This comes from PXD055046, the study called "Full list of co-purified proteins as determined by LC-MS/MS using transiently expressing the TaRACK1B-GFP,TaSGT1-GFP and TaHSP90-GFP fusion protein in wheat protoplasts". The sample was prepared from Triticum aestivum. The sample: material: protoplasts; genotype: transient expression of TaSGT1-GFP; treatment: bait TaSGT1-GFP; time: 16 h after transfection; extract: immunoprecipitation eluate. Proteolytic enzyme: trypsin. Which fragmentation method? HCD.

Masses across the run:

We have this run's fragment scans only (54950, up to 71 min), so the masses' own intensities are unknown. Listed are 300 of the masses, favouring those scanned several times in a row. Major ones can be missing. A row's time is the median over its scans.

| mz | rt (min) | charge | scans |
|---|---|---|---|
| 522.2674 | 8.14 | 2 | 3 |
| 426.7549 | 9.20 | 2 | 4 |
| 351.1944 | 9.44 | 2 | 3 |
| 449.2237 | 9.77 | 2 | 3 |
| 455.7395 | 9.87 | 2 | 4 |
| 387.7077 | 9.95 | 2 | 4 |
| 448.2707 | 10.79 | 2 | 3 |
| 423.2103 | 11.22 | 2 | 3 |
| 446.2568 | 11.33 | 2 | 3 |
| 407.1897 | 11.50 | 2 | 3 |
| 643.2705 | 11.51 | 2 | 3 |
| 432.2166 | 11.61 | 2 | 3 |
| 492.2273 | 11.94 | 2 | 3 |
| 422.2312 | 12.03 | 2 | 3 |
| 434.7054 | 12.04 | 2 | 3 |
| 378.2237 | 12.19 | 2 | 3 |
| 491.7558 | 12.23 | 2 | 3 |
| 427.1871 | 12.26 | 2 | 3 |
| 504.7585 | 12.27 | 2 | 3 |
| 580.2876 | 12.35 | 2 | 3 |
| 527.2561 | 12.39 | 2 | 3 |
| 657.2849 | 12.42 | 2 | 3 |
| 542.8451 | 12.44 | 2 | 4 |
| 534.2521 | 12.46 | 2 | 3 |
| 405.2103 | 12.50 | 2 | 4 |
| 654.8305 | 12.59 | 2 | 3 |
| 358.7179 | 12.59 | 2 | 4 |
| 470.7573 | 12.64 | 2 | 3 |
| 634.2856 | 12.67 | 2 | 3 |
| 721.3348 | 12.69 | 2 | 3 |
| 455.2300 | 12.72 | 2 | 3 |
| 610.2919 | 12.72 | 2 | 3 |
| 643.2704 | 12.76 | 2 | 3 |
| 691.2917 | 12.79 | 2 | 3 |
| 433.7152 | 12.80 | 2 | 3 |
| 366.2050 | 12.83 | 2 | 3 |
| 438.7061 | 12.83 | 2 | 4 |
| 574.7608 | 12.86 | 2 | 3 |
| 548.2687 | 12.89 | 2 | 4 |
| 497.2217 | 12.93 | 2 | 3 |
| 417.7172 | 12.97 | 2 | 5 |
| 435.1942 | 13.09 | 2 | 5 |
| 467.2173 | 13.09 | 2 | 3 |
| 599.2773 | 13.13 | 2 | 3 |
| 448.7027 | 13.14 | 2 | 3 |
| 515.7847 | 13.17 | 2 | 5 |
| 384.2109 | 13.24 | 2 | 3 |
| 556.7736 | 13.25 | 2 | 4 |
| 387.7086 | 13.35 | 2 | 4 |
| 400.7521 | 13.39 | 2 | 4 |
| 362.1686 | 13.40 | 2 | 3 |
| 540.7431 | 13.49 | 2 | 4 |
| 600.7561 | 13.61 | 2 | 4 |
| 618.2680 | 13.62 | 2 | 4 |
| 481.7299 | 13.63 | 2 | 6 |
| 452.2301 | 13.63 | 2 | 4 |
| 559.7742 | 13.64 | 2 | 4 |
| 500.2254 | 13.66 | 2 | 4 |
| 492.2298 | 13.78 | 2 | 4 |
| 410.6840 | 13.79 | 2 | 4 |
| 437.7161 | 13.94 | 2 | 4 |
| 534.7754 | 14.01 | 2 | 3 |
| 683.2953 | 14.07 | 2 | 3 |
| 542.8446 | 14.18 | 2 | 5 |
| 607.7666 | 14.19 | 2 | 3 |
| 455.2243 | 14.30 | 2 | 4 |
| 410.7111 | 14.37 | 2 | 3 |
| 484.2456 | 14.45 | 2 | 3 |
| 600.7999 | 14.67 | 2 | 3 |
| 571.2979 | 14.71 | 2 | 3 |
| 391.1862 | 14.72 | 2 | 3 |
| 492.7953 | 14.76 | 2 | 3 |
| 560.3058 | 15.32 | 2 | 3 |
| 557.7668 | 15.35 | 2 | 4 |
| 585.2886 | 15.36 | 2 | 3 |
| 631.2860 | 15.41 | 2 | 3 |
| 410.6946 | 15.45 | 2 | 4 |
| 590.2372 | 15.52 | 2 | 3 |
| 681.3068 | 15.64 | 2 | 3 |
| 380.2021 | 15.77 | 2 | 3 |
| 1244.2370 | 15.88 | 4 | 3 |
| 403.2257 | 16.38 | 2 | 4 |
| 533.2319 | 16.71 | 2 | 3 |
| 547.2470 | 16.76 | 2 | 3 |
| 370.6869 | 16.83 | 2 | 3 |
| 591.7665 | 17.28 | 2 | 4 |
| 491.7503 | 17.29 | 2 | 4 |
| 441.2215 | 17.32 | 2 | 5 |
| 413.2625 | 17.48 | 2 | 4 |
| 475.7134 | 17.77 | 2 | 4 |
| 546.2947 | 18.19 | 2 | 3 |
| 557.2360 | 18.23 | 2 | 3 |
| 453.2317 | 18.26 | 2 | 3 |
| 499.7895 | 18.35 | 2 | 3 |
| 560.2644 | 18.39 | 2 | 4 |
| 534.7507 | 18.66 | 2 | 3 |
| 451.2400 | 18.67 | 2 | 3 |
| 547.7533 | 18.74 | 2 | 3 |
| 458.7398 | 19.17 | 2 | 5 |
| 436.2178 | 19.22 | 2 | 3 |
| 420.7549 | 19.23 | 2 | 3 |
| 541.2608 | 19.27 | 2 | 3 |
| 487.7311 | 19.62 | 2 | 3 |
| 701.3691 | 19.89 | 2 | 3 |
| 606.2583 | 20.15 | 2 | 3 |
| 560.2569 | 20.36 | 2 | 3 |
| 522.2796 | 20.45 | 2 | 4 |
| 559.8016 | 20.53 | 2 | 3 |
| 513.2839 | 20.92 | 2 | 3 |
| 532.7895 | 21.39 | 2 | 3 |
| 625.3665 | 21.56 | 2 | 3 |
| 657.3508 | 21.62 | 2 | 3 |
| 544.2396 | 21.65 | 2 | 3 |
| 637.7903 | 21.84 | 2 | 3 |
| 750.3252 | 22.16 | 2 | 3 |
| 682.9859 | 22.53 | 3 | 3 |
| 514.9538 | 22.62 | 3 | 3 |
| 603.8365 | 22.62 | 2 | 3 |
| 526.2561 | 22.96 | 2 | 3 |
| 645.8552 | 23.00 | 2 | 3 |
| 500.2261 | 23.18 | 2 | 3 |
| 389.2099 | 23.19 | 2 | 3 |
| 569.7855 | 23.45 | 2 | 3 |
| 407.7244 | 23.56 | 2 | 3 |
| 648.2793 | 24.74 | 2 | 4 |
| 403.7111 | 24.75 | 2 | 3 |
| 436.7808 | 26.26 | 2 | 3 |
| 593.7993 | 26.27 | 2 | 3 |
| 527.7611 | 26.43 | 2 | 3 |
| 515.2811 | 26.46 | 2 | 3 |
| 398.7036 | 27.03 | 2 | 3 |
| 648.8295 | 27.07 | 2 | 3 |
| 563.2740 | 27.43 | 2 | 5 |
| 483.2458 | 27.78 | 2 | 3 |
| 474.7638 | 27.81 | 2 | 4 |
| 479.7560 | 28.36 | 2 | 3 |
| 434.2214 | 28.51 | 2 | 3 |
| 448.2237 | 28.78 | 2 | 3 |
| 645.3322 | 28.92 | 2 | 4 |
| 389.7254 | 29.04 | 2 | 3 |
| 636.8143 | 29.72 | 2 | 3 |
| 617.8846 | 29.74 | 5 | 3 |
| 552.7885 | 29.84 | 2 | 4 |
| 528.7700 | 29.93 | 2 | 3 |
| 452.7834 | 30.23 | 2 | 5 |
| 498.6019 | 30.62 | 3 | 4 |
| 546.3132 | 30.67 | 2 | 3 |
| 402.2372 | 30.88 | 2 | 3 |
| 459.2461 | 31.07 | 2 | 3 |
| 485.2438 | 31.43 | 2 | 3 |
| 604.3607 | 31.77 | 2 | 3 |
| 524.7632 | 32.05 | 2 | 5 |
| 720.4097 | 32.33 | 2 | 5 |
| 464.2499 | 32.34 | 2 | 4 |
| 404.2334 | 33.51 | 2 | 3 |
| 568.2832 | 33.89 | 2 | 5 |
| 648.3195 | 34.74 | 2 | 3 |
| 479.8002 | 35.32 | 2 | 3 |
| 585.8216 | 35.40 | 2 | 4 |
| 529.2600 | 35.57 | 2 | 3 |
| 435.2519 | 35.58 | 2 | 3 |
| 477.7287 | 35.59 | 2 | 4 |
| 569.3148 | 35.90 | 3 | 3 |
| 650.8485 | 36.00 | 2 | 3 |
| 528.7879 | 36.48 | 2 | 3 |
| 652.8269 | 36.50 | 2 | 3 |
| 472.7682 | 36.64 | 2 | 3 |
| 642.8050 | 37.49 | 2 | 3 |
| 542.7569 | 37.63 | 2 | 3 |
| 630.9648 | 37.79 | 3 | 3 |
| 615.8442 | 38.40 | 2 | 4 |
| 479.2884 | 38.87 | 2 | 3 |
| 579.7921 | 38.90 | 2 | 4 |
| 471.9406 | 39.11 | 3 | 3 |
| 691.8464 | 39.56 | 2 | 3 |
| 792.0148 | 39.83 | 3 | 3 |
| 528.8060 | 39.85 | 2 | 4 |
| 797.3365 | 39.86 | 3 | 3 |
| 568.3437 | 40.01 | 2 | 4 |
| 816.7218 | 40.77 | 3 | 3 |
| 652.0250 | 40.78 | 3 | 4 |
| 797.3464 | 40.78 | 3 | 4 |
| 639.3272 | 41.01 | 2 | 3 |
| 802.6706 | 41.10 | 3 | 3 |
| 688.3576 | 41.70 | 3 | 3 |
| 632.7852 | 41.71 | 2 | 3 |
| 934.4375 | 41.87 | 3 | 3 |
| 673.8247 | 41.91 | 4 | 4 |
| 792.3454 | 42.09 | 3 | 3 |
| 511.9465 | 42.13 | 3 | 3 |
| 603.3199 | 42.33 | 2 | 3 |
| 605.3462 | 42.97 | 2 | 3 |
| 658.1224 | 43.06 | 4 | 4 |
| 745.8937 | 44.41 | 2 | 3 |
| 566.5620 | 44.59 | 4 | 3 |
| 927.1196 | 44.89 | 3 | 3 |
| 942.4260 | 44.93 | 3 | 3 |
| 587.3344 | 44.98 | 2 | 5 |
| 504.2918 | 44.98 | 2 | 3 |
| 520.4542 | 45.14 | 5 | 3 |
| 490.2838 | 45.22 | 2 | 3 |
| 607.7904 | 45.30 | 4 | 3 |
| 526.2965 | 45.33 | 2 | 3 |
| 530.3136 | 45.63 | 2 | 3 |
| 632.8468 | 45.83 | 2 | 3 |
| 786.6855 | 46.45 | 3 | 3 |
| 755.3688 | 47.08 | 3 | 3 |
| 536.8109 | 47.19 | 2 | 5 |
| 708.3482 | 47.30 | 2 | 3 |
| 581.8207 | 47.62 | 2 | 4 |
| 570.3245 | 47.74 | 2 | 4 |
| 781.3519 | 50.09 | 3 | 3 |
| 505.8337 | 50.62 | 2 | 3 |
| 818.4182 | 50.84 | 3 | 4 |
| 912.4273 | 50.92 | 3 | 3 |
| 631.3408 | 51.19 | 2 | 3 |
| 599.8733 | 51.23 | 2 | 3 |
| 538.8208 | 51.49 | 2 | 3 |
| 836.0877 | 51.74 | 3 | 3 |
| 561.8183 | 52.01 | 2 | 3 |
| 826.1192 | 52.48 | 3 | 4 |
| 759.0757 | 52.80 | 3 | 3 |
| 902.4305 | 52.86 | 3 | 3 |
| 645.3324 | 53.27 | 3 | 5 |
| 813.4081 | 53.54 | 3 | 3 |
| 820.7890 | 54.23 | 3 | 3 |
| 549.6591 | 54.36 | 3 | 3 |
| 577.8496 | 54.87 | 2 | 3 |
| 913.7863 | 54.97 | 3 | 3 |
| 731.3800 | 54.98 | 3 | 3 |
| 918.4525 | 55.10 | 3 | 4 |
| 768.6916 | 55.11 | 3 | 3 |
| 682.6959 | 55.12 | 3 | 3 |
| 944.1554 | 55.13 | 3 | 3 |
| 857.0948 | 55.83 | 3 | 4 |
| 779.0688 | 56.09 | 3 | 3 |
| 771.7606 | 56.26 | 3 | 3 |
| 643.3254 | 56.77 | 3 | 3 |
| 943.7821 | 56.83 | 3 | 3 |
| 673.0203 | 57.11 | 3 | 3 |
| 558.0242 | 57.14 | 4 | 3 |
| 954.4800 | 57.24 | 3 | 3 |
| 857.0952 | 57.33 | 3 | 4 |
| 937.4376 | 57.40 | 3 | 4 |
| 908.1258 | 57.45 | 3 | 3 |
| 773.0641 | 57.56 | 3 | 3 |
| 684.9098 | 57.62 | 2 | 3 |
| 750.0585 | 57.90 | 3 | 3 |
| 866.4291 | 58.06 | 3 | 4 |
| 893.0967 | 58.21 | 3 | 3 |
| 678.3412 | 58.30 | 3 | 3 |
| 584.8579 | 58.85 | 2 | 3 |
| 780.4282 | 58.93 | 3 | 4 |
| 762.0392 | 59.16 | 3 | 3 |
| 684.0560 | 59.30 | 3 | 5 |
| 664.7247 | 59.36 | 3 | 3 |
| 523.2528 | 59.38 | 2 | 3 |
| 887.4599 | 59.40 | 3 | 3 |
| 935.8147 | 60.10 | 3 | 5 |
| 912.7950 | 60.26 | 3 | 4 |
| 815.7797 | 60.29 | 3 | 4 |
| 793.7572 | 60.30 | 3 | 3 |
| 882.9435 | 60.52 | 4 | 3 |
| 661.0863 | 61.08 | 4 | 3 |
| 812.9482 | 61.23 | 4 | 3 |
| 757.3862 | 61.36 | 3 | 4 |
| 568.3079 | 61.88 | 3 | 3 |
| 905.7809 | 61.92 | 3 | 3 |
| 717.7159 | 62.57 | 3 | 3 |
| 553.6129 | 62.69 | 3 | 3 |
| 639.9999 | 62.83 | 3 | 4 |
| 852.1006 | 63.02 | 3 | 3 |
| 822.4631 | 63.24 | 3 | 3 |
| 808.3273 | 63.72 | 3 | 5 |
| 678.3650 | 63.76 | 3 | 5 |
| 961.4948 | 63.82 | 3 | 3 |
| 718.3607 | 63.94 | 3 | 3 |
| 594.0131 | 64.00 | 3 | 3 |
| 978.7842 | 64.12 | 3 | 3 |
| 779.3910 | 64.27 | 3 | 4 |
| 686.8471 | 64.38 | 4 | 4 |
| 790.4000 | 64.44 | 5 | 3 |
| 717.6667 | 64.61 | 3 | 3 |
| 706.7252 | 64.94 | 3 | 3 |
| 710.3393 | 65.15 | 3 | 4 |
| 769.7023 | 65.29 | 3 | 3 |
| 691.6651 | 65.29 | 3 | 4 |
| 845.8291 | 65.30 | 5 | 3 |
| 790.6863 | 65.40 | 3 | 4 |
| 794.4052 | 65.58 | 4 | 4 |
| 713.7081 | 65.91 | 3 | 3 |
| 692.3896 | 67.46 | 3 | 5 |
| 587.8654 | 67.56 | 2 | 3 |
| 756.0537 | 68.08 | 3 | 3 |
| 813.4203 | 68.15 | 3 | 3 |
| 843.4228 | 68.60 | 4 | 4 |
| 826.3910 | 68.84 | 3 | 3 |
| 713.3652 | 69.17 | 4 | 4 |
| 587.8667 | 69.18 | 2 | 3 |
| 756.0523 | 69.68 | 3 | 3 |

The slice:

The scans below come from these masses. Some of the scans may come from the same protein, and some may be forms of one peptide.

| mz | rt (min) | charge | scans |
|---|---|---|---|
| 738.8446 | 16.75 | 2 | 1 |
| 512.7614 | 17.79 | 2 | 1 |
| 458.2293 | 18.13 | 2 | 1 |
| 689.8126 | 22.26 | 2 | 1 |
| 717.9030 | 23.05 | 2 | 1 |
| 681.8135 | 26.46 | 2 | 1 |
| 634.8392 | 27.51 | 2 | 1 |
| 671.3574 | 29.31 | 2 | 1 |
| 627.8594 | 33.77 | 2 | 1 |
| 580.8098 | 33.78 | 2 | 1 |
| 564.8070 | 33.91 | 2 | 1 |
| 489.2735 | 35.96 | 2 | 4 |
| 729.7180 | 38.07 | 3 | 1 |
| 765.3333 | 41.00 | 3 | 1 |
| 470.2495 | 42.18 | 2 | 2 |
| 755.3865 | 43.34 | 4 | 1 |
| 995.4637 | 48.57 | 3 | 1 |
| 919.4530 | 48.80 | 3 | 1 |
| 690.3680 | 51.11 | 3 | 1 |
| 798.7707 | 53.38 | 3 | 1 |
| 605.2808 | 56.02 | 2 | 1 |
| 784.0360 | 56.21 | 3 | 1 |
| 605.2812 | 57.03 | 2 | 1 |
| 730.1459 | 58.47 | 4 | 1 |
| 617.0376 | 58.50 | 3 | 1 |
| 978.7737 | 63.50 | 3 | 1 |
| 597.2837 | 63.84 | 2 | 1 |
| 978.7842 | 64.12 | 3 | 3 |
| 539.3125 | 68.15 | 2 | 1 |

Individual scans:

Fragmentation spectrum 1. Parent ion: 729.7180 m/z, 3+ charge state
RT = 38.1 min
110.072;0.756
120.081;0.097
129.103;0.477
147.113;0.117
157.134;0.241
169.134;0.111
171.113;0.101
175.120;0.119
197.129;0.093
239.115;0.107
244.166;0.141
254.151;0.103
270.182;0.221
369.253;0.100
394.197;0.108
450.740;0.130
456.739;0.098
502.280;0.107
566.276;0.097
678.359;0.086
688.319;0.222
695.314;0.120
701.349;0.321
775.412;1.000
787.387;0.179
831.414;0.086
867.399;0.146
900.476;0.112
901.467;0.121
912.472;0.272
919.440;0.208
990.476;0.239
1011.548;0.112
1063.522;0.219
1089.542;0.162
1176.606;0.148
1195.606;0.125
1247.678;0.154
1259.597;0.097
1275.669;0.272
Peptide call: DRPPNDATPVIVHPVEFAGR [good, 90%]
Ion assignments:
175.120: y1 +R
678.359: y6
775.412: y7 +P
912.472: y8 +H
456.739: y8^2
1011.548: y9 +V
695.314: b6
867.399: b8 +AT
1063.522: b10 +PV
1176.606: b11 +I
1275.669: b12 +V
901.467: y17-17^2
1247.678: a12
169.134: internal-PV-28
197.129: internal-PV
110.072: imm. H
120.081: imm. F

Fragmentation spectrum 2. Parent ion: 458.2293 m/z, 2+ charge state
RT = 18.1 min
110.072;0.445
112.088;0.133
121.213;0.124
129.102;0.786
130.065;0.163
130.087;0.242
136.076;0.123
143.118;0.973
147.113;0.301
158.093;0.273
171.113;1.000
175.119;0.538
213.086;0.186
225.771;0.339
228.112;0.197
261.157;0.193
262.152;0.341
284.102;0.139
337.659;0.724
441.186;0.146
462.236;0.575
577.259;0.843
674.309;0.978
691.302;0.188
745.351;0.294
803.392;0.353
Peptide call: GLAPDAESR [good, 95%]
Ion assignments:
175.119: y1 +R
262.152: y2 +S
462.236: y4 +AE
577.259: y5 +D
674.309: y6 +P
337.659: y6^2
745.351: y7 +A
171.113: b2 +GL
158.093: y1-17
143.118: a2
213.086: internal-PD
112.088: imm. R-17

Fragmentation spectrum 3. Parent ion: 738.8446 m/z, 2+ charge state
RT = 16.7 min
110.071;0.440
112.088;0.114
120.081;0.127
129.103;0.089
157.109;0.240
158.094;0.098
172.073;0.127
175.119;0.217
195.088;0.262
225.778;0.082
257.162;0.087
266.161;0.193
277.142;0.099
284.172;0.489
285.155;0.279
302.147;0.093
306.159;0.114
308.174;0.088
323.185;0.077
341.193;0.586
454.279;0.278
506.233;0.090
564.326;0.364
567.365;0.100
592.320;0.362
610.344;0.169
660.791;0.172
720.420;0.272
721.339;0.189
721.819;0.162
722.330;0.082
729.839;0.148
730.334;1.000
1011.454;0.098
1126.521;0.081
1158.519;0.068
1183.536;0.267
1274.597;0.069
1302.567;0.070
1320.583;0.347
Peptide call: RHGGGGGGFGGGGFGSR [good, 90%]
Ion assignments:
175.119: y1 +R
1126.521: y14
1183.536: y15 +G
1320.583: y16 +H
660.791: y16^2
1011.454: b13
506.233: b13^2
1158.519: b14 +F
1302.567: b16 +GS
157.109: y1-18
158.094: y1-17
302.147: y3-17
277.142: b2-17
729.839: prec-18^2
730.334: prec-17^2
172.073: internal-GGG
195.088: internal-HG
110.071: imm. H
112.088: imm. R-17
120.081: imm. F

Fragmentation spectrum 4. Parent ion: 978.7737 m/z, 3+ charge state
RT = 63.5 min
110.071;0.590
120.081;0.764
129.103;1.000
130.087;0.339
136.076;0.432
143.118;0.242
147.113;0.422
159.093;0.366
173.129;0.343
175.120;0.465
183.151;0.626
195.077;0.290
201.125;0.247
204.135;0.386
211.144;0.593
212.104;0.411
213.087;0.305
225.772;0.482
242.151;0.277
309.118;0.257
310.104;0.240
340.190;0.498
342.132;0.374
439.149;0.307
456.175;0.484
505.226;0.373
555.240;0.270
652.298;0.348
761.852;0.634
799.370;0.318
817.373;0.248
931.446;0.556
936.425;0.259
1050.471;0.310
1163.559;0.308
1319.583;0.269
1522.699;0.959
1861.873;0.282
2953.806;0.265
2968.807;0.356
Peptide call: NPDEVGSADSTPIEPFDLNHFFGEDGK [firm, 99%]
Ion assignments:
147.113: y1 +K
204.135: y2 +G
505.226: y5 +GED
652.298: y6 +F
799.370: y7 +F
936.425: y8 +H
1050.471: y9 +N
1163.559: y10 +L
1522.699: y13 +PFD
761.852: y13^2
1861.873: y16 +PIE
931.446: y16^2
212.104: b2 +NP
456.175: b4 +DE
555.240: b5 +V
129.103: y1-18
130.087: y1-17
817.373: y14-18^2
195.077: b2-17
309.118: b3-18
310.104: b3-17
439.149: b4-17
183.151: internal-PI-28
211.144: internal-PI
213.087: internal-PD
340.190: internal-PIE
342.132: internal-PDE
110.071: imm. H
120.081: imm. F

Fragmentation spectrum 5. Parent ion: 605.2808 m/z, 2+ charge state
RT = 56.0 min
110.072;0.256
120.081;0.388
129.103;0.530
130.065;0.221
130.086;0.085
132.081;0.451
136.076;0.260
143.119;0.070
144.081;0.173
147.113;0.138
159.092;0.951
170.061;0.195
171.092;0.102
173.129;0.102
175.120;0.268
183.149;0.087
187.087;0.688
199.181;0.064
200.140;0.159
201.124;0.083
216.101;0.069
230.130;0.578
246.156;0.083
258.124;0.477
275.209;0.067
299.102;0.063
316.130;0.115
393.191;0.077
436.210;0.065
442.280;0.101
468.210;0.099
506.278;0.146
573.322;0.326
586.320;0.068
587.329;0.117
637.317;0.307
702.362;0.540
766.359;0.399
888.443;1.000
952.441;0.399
Peptide call: AWWEMLM[+15.9949]AR [firm, 98%]
Ion assignments:
175.120: y1 +R
246.156: y2 +A
393.191: y3 +M[+15.9949]
506.278: y4 +L
637.317: y5 +M
766.359: y6 +E
952.441: y7 +W
258.124: b2 +AW
442.280: y4-64
573.322: y5-64
702.362: y6-64
888.443: y7-64
468.210: y7-17^2
230.130: a2
159.092: imm. W

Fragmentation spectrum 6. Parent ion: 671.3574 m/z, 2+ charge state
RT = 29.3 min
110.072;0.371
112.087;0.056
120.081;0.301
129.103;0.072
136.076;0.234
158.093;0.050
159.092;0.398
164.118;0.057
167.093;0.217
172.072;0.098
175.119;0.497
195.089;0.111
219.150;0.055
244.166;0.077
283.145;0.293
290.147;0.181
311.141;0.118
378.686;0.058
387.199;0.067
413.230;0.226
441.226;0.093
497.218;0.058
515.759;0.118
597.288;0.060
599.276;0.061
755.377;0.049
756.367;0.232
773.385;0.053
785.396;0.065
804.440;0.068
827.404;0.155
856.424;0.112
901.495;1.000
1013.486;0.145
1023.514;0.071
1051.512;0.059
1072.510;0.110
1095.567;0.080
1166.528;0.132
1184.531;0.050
Peptide call: VFGHPMLTNVAR [good, 90%]
Ion assignments:
175.119: y1 +R
804.440: y7
901.495: y8 +P
1095.567: y10 +GH
441.226: b4
158.093: y1-17
219.150: a2
413.230: a4
110.072: imm. H
112.087: imm. R-17
120.081: imm. F

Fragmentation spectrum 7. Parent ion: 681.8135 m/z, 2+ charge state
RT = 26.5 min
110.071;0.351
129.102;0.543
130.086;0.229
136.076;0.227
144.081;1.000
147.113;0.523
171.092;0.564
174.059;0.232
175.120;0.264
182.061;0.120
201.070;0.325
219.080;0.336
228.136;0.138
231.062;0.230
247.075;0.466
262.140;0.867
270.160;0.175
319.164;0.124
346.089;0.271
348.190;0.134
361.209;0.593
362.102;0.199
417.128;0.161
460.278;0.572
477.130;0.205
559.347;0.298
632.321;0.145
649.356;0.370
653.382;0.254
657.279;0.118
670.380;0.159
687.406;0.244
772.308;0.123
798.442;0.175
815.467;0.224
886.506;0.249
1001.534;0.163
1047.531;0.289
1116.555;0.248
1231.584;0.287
Peptide call: MDDDAQQVVVDK [firm, 99%]
Ion assignments:
147.113: y1 +K
262.140: y2 +D
361.209: y3 +V
460.278: y4 +V
559.347: y5 +V
687.406: y6 +Q
815.467: y7 +Q
886.506: y8 +A
1001.534: y9 +D
1116.555: y10 +D
1231.584: y11 +D
247.075: b2 +MD
362.102: b3 +D
477.130: b4 +D
129.102: y1-18
130.086: y1-17
670.380: y6-17
798.442: y7-17
219.080: a2
228.136: internal-QV
231.062: internal-DD
346.089: internal-DDD
417.128: internal-DDDA

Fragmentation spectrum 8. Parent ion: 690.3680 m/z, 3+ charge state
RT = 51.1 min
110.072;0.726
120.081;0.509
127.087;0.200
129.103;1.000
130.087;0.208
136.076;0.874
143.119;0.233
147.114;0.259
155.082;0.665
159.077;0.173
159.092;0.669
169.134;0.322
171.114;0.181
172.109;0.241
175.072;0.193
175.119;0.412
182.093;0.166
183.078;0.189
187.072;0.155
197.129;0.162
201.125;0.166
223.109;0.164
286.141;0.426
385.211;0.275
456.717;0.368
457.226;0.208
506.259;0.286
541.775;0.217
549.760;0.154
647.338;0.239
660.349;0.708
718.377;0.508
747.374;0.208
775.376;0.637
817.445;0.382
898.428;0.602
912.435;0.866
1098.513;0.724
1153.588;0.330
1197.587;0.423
Peptide call: SAERPELDLAAVVANSDAIK [good, 90%]
Ion assignments:
147.114: y1 +K
647.338: y6
718.377: y7 +A
817.445: y8 +V
159.077: b2 +SA
898.428: b8
506.259: b9^2 +L
541.775: b10^2 +A
1153.588: b11 +A
129.103: y1-18
130.087: y1-17

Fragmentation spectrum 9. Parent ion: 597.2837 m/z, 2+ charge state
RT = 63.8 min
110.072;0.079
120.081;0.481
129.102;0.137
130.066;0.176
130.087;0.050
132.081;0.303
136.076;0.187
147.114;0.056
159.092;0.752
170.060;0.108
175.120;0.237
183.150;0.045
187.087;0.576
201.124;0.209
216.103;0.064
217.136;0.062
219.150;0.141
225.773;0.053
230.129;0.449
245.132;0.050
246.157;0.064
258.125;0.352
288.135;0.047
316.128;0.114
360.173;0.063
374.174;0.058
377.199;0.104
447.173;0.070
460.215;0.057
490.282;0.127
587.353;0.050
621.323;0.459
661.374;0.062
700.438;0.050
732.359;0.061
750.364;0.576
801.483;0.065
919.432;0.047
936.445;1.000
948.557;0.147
Compared with scan 5, this peptide measures about 15.99 Da lighter. The peaks in common include scan 5's b2, y1 and y2. Moved by the same mass: that scan's y3 to 377.199, y4 to 490.282, y5 to 621.323, y6 to 750.364, y7 to 936.445.
Peptide call: AWWEMLMAR [firm, 99%]
Ion assignments:
175.120: y1 +R
246.157: y2 +A
377.199: y3 +M
490.282: y4 +L
621.323: y5 +M
750.364: y6 +E
936.445: y7 +W
258.125: b2 +AW
360.173: y3-17
732.359: y6-18
460.215: y7-17^2
230.129: a2
217.136: internal-ML-28
245.132: internal-ML
288.135: internal-WE-28
316.128: internal-WE
374.174: internal-EML
447.173: internal-WEM
159.092: imm. W

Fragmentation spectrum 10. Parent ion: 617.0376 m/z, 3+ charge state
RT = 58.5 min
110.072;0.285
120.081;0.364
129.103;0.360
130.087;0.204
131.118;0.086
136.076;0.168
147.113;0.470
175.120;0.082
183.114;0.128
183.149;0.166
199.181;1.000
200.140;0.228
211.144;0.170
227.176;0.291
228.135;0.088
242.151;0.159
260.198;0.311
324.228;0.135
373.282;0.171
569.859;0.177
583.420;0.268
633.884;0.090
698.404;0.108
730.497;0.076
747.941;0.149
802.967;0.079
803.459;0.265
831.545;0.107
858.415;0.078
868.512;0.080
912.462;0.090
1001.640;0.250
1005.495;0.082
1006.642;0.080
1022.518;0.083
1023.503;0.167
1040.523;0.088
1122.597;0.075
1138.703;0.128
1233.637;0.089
Peptide call: ILQVEGAHGLTFPLLLK [firm, 99%]
Ion assignments:
147.113: y1 +K
260.198: y2 +L
373.282: y3 +L
583.420: y5 +PL
730.497: y6 +F
831.545: y7 +T
1001.640: y9 +GL
1138.703: y10 +H
569.859: y10^2
633.884: y12^2 +GA
698.404: y13^2 +E
747.941: y14^2 +V
868.512: y16^2 +LQ
227.176: b2 +IL
129.103: y1-18
130.087: y1-17
802.967: y15-18^2
803.459: y15-17^2
199.181: a2
183.149: internal-PL-28
200.140: internal-QV-28
211.144: internal-PL
228.135: internal-QV
242.151: internal-LQ
324.228: internal-PLL
110.072: imm. H
120.081: imm. F

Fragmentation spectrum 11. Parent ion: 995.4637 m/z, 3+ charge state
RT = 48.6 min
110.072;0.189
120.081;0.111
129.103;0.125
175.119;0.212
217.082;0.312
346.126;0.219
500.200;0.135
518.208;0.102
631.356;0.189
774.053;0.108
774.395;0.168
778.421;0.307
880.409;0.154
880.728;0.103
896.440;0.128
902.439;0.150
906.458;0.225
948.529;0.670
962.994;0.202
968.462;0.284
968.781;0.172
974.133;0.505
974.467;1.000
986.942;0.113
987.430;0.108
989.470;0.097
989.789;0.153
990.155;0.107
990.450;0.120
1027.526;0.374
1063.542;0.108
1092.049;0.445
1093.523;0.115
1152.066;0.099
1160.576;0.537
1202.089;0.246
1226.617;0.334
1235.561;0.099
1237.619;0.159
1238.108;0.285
Peptide call: TDETAM[+15.9949]HEELSNRLDYDGIFGTALNR [firm, 99%]
Ion assignments:
175.119: y1 +R
631.356: y6
778.421: y7 +F
948.529: y9 +GI
1063.542: y10 +D
1226.617: y11 +Y
906.458: y16^2
962.994: y17^2 +L
1027.526: y18^2 +E
1092.049: y19^2 +E
1160.576: y20^2 +H
217.082: b2 +TD
346.126: b3 +E
518.208: b5 +TA
1152.066: y20-17^2
500.200: b5-18
974.133: prec-64^3
989.470: prec-18^3
989.789: prec-17^3
110.072: imm. H
120.081: imm. F
974.467: prec-64^3+i

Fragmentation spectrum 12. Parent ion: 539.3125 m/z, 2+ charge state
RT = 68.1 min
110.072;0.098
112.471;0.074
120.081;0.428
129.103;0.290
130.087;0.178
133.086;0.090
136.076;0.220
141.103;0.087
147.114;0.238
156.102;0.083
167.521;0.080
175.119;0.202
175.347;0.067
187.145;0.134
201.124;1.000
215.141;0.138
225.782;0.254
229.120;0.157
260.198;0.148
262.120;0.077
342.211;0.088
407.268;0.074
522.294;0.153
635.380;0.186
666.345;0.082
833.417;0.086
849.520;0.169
Peptide call: DITLLDFLK [good, 95%]
Ion assignments:
147.114: y1 +K
260.198: y2 +L
407.268: y3 +F
522.294: y4 +D
635.380: y5 +L
849.520: y7 +TL
229.120: b2 +DI
129.103: y1-18
130.087: y1-17
201.124: a2
187.145: internal-IT-28
215.141: internal-IT
120.081: imm. F

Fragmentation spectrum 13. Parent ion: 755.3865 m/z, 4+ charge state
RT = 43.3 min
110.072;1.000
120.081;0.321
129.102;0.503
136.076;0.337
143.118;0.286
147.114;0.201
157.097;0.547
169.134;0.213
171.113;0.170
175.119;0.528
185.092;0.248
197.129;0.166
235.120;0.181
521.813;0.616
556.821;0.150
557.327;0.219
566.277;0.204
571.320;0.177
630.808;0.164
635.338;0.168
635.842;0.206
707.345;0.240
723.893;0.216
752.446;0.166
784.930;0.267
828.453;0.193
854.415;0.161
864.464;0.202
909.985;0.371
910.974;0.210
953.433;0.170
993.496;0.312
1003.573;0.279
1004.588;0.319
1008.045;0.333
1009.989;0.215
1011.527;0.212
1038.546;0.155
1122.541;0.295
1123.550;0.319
Peptide call: SPPHATFEHPVYSPSNLN[+0.9840]GLPRPFVTR [good, 85%]
Ion assignments:
175.119: y1 +R
521.813: y9^2
784.930: y14^2
828.453: y15^2 +S
909.985: y16^2 +Y
1008.045: y18^2 +PV
185.092: b2 +SP
1122.541: b21^2
157.097: a2
143.118: internal-GL-28
169.134: internal-PV-28
171.113: internal-GL
197.129: internal-PV
235.120: internal-PH
110.072: imm. H
120.081: imm. F
136.076: imm. Y

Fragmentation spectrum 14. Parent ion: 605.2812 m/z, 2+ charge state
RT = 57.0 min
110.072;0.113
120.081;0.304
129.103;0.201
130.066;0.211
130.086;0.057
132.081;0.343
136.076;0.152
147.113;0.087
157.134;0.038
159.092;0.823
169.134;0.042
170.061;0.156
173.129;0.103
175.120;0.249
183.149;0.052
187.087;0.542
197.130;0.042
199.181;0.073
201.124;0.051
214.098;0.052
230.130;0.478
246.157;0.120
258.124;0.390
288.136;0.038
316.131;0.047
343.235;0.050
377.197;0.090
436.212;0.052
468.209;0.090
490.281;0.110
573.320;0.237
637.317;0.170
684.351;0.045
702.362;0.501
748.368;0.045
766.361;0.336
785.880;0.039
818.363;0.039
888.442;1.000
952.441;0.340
Same precursor as scan 5. A modification may sit on another residue here, which would move the fragments between the two sites. The peaks in common include that scan's b2, y1, y2, y5, y6 and y7.
Peptide call: AWWEM[+15.9949]LMAR [firm, 98%]
Ion assignments:
175.120: y1 +R
246.157: y2 +A
377.197: y3 +M
490.281: y4 +L
637.317: y5 +M[+15.9949]
766.361: y6 +E
952.441: y7 +W
258.124: b2 +AW
573.320: y5-64
702.362: y6-64
888.442: y7-64
468.209: y7-17^2
230.130: a2
288.136: internal-WE-28
316.131: internal-WE
159.092: imm. W

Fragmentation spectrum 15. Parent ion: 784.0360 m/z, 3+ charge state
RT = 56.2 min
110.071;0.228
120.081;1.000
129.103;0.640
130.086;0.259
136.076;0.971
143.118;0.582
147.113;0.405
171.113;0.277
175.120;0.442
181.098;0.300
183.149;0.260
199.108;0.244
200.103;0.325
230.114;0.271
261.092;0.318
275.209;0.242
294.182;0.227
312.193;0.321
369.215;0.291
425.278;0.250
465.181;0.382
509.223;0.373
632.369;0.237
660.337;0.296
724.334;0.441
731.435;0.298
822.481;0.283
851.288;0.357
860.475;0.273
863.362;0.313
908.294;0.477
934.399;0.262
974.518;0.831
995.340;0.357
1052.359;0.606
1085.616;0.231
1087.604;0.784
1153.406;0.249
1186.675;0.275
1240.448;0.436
Peptide call: unidentified

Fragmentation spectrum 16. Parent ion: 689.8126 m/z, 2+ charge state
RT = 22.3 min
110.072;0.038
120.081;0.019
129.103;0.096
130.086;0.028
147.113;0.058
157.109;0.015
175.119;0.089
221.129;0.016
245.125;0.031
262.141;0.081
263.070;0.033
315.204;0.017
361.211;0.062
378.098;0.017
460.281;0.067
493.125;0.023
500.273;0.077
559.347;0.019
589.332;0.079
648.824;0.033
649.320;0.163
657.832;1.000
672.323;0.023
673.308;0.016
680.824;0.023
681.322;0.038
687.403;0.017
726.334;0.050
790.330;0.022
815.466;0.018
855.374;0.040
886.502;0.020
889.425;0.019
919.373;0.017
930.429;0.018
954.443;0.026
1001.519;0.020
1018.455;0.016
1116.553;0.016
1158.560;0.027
Relative to scan 7, the neutral mass is about 16.00 Da heavier. The peaks in common include scan 7's y2, y3, y4, y5, y6, y7, y8 and y10. Moved by the same mass: that scan's b2 to 263.070, b3 to 378.098, b4 to 493.125.
Peptide call: M[+15.9949]DDDAQQVVVDK [firm, 99%]
Ion assignments:
147.113: y1 +K
262.141: y2 +D
361.211: y3 +V
460.281: y4 +V
559.347: y5 +V
687.403: y6 +Q
815.466: y7 +Q
886.502: y8 +A
1116.553: y10 +DD
263.070: b2 +M[+15.9949]D
378.098: b3 +D
493.125: b4 +D
129.103: y1-18
130.086: y1-17

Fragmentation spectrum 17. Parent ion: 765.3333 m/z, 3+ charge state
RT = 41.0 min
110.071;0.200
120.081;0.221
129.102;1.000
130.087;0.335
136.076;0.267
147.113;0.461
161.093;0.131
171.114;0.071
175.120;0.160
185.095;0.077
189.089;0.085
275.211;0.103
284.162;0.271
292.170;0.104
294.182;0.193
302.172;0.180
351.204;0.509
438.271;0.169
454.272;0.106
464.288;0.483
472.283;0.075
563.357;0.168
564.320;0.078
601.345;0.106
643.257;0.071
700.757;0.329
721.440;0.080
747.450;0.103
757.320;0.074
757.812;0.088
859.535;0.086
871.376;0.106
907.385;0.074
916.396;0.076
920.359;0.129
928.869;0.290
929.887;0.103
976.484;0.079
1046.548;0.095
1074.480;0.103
Peptide call: TSQNSELNNMQDLVEDYKK with a calcium ion in place of two protons (+37.947 Da); the site is not settled [tentative, 40%]
Ion assignments:
147.113: y1 +K
275.211: y2 +K
438.271: y3 +Y
189.089: b2 +TS
129.102: y1-18
130.087: y1-17
161.093: a2
136.076: imm. Y

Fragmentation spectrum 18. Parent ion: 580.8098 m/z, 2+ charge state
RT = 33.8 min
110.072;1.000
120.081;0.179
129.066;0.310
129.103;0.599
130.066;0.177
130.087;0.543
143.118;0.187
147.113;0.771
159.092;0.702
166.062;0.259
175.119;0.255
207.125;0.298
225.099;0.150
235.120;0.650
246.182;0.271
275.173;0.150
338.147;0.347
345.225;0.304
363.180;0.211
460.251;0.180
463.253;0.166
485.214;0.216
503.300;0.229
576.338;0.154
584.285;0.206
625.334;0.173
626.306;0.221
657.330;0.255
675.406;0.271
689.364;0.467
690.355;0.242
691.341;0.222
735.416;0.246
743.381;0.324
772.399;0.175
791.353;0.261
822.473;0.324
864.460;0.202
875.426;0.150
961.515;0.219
Peptide call: no peptide assigned

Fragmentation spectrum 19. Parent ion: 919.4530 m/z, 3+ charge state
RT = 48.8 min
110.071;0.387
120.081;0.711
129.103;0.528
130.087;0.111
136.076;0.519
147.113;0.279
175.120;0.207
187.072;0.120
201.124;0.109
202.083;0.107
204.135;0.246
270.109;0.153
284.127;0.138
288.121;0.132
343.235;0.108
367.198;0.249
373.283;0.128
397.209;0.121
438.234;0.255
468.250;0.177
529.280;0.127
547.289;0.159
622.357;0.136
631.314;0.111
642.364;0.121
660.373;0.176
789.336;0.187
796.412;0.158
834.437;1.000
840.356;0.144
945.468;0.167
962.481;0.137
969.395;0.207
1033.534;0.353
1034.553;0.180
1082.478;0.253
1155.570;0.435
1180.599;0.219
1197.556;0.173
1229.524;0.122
Peptide call: HYIWPVTADNYLQPSTSVVDDAHK [tentative, 60%]; SGPDGFNQEGDAVRFLTTM[+15.9949]TNNIKK [speculative, 5%]
Ion assignments, taking the likeliest candidate:
147.113: y1 +K
1155.570: y11
796.412: b6
1197.556: b10
129.103: y1-18
130.087: y1-17
284.127: y5-18^2
110.071: imm. H
136.076: imm. Y
Apparently also in the isolation window: GETVSNHDELM[+15.9949]SNFFAQPDALAYGK (3+), giving b2 187.072, y2 204.135, b3 288.121, y3 367.198, y4 438.234, y6 622.357, y8 834.437, b9 969.395, y10 1033.534, b10 1082.478, y11 1180.599

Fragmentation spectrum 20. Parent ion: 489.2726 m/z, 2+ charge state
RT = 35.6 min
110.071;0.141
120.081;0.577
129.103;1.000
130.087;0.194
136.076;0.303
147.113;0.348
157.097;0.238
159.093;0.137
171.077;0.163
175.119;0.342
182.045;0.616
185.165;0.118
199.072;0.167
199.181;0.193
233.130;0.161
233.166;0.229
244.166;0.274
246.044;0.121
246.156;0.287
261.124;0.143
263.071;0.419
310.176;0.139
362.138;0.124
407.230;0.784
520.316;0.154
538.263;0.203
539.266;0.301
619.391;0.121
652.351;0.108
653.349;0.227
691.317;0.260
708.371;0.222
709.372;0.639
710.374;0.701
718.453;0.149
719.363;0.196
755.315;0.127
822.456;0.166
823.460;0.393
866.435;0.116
Peptide call: GVLGIYEAR [firm, 98%]
Ion assignments:
175.119: y1 +R
246.156: y2 +A
538.263: y4 +YE
708.371: y6 +GI
157.097: b2 +GV
261.124: y4-17^2
129.103: a2
136.076: imm. Y

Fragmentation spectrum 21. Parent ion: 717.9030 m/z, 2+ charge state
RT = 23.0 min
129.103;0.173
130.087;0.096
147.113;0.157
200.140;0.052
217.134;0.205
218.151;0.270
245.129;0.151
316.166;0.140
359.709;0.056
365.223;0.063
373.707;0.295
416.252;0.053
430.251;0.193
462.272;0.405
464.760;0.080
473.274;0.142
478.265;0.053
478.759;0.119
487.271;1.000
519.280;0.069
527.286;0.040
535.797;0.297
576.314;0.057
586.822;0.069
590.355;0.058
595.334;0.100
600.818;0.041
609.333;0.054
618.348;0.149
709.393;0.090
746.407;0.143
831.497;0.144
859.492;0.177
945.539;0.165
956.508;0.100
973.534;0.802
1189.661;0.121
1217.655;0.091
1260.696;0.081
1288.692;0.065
Peptide call: RPQHVQLNPFAK [firm, 99%]
Ion assignments:
147.113: y1 +K
218.151: y2 +A
365.223: y3 +F
462.272: y4 +P
576.314: y5 +N
519.280: b4
618.348: b5 +V
746.407: b6 +Q
373.707: b6^2
859.492: b7 +L
430.251: b7^2
973.534: b8 +N
487.271: b8^2
535.797: b9^2 +P
1217.655: b10 +F
609.333: b10^2
1288.692: b11 +A
129.103: y1-18
130.087: y1-17
200.140: y2-18
956.508: b8-17
478.265: b8-18^2
478.759: b8-17^2
600.818: b10-17^2
590.355: a5
831.497: a7
945.539: a8
1189.661: a10
1260.696: a11
709.393: prec-17^2
217.134: internal-PF-28
245.129: internal-PF
316.166: internal-PFA

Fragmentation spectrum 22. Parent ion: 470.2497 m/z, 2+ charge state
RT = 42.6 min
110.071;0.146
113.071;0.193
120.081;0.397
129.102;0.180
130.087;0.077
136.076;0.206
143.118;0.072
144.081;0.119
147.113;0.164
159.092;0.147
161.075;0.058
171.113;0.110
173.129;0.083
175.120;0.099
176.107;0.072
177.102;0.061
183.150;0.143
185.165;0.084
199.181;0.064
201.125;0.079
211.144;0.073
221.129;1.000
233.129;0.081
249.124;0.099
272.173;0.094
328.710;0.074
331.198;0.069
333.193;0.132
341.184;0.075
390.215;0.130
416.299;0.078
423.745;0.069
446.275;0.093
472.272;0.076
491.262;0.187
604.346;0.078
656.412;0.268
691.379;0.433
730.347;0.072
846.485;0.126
Peptide call: TFSLTGWK [firm, 99%]
Ion assignments:
147.113: y1 +K
333.193: y2 +W
390.215: y3 +G
491.262: y4 +T
604.346: y5 +L
691.379: y6 +S
249.124: b2 +TF
129.102: y1-18
130.087: y1-17
221.129: a2
173.129: internal-SL-28
201.125: internal-SL
120.081: imm. F
159.092: imm. W

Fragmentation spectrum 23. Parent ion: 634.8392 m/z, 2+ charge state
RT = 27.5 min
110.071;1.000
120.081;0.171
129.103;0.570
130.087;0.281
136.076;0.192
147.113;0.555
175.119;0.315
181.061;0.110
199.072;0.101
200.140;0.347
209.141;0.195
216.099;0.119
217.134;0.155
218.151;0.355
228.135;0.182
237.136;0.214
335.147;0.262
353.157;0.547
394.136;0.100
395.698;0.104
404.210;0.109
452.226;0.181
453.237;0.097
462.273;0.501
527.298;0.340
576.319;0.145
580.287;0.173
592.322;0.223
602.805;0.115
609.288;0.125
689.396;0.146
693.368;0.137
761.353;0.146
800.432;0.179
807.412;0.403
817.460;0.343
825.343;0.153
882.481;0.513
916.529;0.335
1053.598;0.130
Peptide call: SQHVQLNPFAK [firm, 99%]
Ion assignments:
147.113: y1 +K
218.151: y2 +A
462.273: y4 +PF
576.319: y5 +N
689.396: y6 +L
817.460: y7 +Q
916.529: y8 +V
1053.598: y9 +H
527.298: y9^2
216.099: b2 +SQ
353.157: b3 +H
452.226: b4 +V
580.287: b5 +Q
693.368: b6 +L
807.412: b7 +N
404.210: b7^2
129.103: y1-18
130.087: y1-17
200.140: y2-18
800.432: y7-17
199.072: b2-17
335.147: b3-18
395.698: b7-17^2
209.141: internal-HV-28
228.135: internal-VQ
237.136: internal-HV
110.071: imm. H
120.081: imm. F

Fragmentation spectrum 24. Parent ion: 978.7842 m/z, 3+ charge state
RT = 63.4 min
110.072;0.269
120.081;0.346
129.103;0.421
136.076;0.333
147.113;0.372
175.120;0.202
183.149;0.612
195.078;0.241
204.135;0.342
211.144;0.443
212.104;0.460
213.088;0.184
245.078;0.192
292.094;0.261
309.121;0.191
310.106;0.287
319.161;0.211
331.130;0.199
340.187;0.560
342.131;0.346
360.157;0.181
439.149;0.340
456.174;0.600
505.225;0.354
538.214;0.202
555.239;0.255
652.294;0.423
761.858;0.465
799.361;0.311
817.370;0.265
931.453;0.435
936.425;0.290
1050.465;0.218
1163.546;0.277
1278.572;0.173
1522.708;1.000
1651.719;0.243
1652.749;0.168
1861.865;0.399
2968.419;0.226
Same precursor as scan 4 and at about the same time. Shared peaks include that scan's y7, y8, y9, y10, y13, y13^2, y16 and y16^2.
Peptide call: NPDEVGSADSTPIEPFDLNHFFGEDGK [good, 90%]
Ion assignments:
147.113: y1 +K
204.135: y2 +G
319.161: y3 +D
505.225: y5 +GE
652.294: y6 +F
799.361: y7 +F
936.425: y8 +H
1050.465: y9 +N
1163.546: y10 +L
1278.572: y11 +D
1522.708: y13 +PF
761.858: y13^2
1651.719: y14 +E
1861.865: y16 +PI
931.453: y16^2
212.104: b2 +NP
456.174: b4 +DE
555.239: b5 +V
129.103: y1-18
817.370: y14-18^2
195.078: b2-17
309.121: b3-18
310.106: b3-17
439.149: b4-17
538.214: b5-17
183.149: internal-PI-28
211.144: internal-PI
213.088: internal-PD
245.078: internal-DE
340.187: internal-PIE
342.131: internal-PDE
360.157: internal-PFD
110.072: imm. H
120.081: imm. F

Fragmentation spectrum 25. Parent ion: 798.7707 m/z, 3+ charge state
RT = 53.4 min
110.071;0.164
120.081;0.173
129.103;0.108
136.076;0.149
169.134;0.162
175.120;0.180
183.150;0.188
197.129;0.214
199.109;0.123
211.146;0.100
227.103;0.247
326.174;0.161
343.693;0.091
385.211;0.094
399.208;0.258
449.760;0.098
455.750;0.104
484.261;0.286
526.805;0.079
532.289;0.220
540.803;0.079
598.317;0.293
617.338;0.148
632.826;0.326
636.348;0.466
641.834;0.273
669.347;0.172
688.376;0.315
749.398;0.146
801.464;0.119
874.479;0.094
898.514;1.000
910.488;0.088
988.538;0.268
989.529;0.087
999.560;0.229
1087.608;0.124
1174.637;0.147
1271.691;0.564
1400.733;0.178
Peptide call: RLFDHQLGLDSLTPIASIQNR [firm, 99%]
Ion assignments:
175.120: y1 +R
617.338: y5
688.376: y6 +A
801.464: y7 +I
898.514: y8 +P
449.760: y8^2
999.560: y9 +T
532.289: b4
669.347: b5 +H
399.208: b6^2 +Q
910.488: b7 +L
455.750: b7^2
484.261: b8^2 +G
540.803: b9^2 +L
598.317: b10^2 +D
641.834: b11^2 +S
326.174: b5-18^2
632.826: b11-18^2
183.150: internal-PI-28
199.109: internal-TP
211.146: internal-PI
110.071: imm. H
120.081: imm. F
Apparently also in the isolation window: VPEPSVDETIEILR (2+), giving b2 197.129, y8 988.538, y9 1087.608, y10 1174.637, y11 1271.691, y12 1400.733

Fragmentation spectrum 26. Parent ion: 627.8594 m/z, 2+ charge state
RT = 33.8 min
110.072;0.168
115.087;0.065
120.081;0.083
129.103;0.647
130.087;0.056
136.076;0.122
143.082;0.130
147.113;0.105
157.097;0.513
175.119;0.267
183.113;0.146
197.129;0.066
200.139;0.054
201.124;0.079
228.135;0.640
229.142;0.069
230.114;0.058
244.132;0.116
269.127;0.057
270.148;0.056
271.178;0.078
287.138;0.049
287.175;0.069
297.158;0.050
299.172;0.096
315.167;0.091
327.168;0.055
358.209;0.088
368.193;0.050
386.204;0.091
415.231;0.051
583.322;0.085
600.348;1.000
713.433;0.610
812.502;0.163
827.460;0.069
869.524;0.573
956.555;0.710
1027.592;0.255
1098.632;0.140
Peptide call: GVAASGVLPASAVR [firm, 99%]
Ion assignments:
175.119: y1 +R
600.348: y6
713.433: y7 +L
812.502: y8 +V
869.524: y9 +G
956.555: y10 +S
1027.592: y11 +A
1098.632: y12 +A
157.097: b2 +GV
228.135: b3 +A
299.172: b4 +A
386.204: b5 +S
415.231: y4-17
583.322: y6-17
368.193: b5-18
129.103: a2
200.139: a3
271.178: a4
358.209: a5
115.087: internal-AA-28
143.082: internal-AA
230.114: internal-AAS
244.132: internal-SGV
287.138: internal-AASG
315.167: internal-ASGV
327.168: internal-PASA

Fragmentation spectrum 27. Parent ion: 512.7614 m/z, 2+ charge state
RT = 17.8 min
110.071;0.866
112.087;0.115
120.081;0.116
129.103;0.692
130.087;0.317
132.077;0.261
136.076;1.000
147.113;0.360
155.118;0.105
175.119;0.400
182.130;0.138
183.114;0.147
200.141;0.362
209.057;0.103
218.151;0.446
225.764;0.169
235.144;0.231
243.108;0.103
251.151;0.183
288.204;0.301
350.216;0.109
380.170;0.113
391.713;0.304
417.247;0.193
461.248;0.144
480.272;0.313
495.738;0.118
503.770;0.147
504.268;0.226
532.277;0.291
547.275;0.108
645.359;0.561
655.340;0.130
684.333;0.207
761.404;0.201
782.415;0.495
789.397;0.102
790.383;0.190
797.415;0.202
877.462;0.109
Peptide call: NQHLDELR [firm, 99%]
Ion assignments:
175.119: y1 +R
288.204: y2 +L
417.247: y3 +E
532.277: y4 +D
645.359: y5 +L
782.415: y6 +H
391.713: y6^2
243.108: b2 +NQ
380.170: b3 +H
110.071: imm. H
112.087: imm. R-17

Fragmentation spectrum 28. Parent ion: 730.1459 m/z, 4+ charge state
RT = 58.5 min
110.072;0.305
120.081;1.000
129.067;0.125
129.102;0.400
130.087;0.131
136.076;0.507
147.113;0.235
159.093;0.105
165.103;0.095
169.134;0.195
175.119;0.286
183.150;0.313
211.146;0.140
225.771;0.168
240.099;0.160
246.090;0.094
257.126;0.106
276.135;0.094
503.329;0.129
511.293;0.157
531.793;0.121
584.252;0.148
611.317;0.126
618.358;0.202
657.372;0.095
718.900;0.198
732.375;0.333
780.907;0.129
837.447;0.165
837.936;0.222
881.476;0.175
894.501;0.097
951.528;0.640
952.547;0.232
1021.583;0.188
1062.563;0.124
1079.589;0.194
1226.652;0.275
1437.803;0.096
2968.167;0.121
Peptide call: QQMNVGTRPINLEPIFQGYIDSLKR [good, 90%]
Ion assignments:
175.119: y1 +R
503.329: y4 +SLK
618.358: y5 +D
894.501: y7 +YI
951.528: y8 +G
1079.589: y9 +Q
1226.652: y10 +F
718.900: y12^2 +PI
257.126: b2 +QQ
1062.563: y9-17
240.099: b2-17
584.252: b5-17
611.317: b11-18^2
732.375: b13-18^2
780.907: b14-18^2
837.447: b15-18^2
837.936: b15-17^2
183.150: internal-PI-28
211.146: internal-PI
246.090: internal-MN
276.135: internal-FQ
120.081: imm. F
136.076: imm. Y

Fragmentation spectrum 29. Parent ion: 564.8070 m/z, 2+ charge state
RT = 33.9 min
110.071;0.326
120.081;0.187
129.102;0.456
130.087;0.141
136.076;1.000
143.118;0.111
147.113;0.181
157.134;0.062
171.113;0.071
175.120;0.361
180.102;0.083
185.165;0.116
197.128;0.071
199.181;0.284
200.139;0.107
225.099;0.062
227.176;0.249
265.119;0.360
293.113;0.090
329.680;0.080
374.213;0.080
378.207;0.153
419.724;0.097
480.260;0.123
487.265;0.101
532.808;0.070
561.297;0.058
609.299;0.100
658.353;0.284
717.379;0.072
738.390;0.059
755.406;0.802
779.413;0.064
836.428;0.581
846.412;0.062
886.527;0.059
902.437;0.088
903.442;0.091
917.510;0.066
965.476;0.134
Peptide call: IIM[+15.9949]PPSALDR [firm, 99%]
Ion assignments:
175.120: y1 +R
561.297: y5
658.353: y6 +P
329.680: y6^2
755.406: y7 +P
378.207: y7^2
902.437: y8 +M[+15.9949]
227.176: b2 +II
374.213: b3 +M[+15.9949]
199.181: a2
532.808: prec-64^2
903.442: y8+i
Apparently also in the isolation window: YEGGLEAFSR (2+), giving b2 293.113, y4 480.260, y5 609.299, y8 836.428, y9 965.476

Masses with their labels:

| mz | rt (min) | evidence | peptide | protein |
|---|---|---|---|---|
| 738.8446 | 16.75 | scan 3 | RHGGGGGGFGGGGFGSR | KRT2 of Homo sapiens (or a close relative), a contaminant |
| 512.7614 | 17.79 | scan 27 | NQHLDELR | Xaa-Pro aminopeptidase (A0A3B6INN8) |
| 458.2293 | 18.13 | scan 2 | GLAPDAESR | Uncharacterized protein (A0A9R1H4J9) |
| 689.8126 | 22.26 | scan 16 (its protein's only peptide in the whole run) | M[+15.9949]DDDAQQVVVDK | ADF-H domain-containing protein (A0A9R1I248) (rests on one peptide) |
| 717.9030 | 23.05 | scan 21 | RPQHVQLNPFAK | GSTA1 (or a close relative) |
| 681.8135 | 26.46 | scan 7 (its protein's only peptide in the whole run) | MDDDAQQVVVDK | ADF-H domain-containing protein (A0A9R1I248) (rests on one peptide) |
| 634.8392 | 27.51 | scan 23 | SQHVQLNPFAK | a variant or close relative of GSTA1 |
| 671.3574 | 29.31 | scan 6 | VFGHPMLTNVAR | GSTA1 (or a close relative) |
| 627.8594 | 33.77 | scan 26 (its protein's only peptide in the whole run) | GVAASGVLPASAVR | Pyrroline-5-carboxylate reductase (A0A9R1K434) (rests on one peptide) |
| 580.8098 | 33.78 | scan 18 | no label | - |
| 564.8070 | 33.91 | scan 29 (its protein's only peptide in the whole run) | IIM[+15.9949]PPSALDR | Ubiquitin fusion degradation protein (W0G6H6) (rests on one peptide) |
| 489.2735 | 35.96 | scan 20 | GVLGIYEAR | GSTA1 (or a close relative) |
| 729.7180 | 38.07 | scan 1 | DRPPNDATPVIVHPVEFAGR | Xaa-Pro aminopeptidase (A0A3B6INN8) |
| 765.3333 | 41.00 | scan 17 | TSQNSELNNMQDLVEDYKK with a calcium ion in place of two protons (+37.947 Da) (unlocalised) (only a guess) | KRT2 of Homo sapiens (or a close relative), a contaminant, if the peptide is right |
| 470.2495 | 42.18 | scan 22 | TFSLTGWK | Aminotransferase class I/classII large domain-containing protein (A0A3B6LMZ8) |
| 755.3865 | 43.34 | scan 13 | SPPHATFEHPVYSPSNLN[+0.9840]GLPRPFVTR | Uncharacterized protein (A0A9R1H4J9) |
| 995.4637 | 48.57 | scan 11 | TDETAM[+15.9949]HEELSNRLDYDGIFGTALNR | NAD-dependent epimerase/dehydratase domain-containing protein (A0A9R1DPY8) |
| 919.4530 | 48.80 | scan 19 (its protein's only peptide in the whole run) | HYIWPVTADNYLQPSTSVVDDAHK (uncertain) | glycerophosphodiester phosphodiesterase (A0A3B6NQ90), if the peptide is right (rests on one peptide) |
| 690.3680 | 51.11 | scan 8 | SAERPELDLAAVVANSDAIK | Tyrosine--tRNA ligase (A0A3B5ZTN7) |
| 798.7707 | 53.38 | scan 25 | RLFDHQLGLDSLTPIASIQNR | NAD-dependent epimerase/dehydratase domain-containing protein (A0A9R1DPY8) |
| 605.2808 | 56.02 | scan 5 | AWWEMLM[+15.9949]AR | GSTA1 (or a close relative) |
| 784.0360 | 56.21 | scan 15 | no label | - |
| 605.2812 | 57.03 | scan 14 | AWWEM[+15.9949]LMAR | GSTA1 (or a close relative) |
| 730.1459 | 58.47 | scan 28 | QQMNVGTRPINLEPIFQGYIDSLKR | KRT2 of Homo sapiens (or a close relative), a contaminant |
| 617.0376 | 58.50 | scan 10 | ILQVEGAHGLTFPLLLK | Tyrosine--tRNA ligase (A0A3B5ZTN7) |
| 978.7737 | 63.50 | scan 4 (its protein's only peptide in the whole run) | NPDEVGSADSTPIEPFDLNHFFGEDGK | histone acetyltransferase (A0A9R1KZR3) (rests on one peptide) |
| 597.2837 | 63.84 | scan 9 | AWWEMLMAR | GSTA1 (or a close relative) |
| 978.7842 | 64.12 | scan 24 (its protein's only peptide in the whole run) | NPDEVGSADSTPIEPFDLNHFFGEDGK | histone acetyltransferase (A0A9R1KZR3) (rests on one peptide) |
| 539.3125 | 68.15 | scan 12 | DITLLDFLK | Tyrosine--tRNA ligase (A0A3B5ZTN7) |

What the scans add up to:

- Scans 1 and 27: 2 peptides of Xaa-Pro aminopeptidase (LOC123097396, A0A3B6INN8). These scans cover residues 9-16 and 154-173 of its 675 residues.
- Scans 2 and 13: 2 peptides of Uncharacterized protein (CFC21_065971, A0A9R1H4J9). These scans cover residues 207-233 and 272-280 of its 435 residues.
- Scans 3 and 28: 2 peptides of Keratin, type II cytoskeletal 2 epidermal (KRT2, P35908, Homo sapiens), a common contaminant. These scans cover residues 45-61 and 214-238 of its 639 residues. Scan 17 may belong here too.
- Scans 5, 6, 9, 14, 20, 21 and 23: 5 peptides of Glutathione S-transferase 1 (GSTA1, P30110) or of its close relatives.
- Scans 8, 10 and 12: 3 peptides of Tyrosine--tRNA ligase (LOC123181012, A0A3B5ZTN7). These scans cover residues 168-187, 251-259 and 333-349 of its 547 residues.
- Scans 11 and 25: 2 peptides of NAD-dependent epimerase/dehydratase domain-containing protein (CFC21_012132, A0A9R1DPY8). These scans cover residues 121-141 and 301-326 of its 478 residues.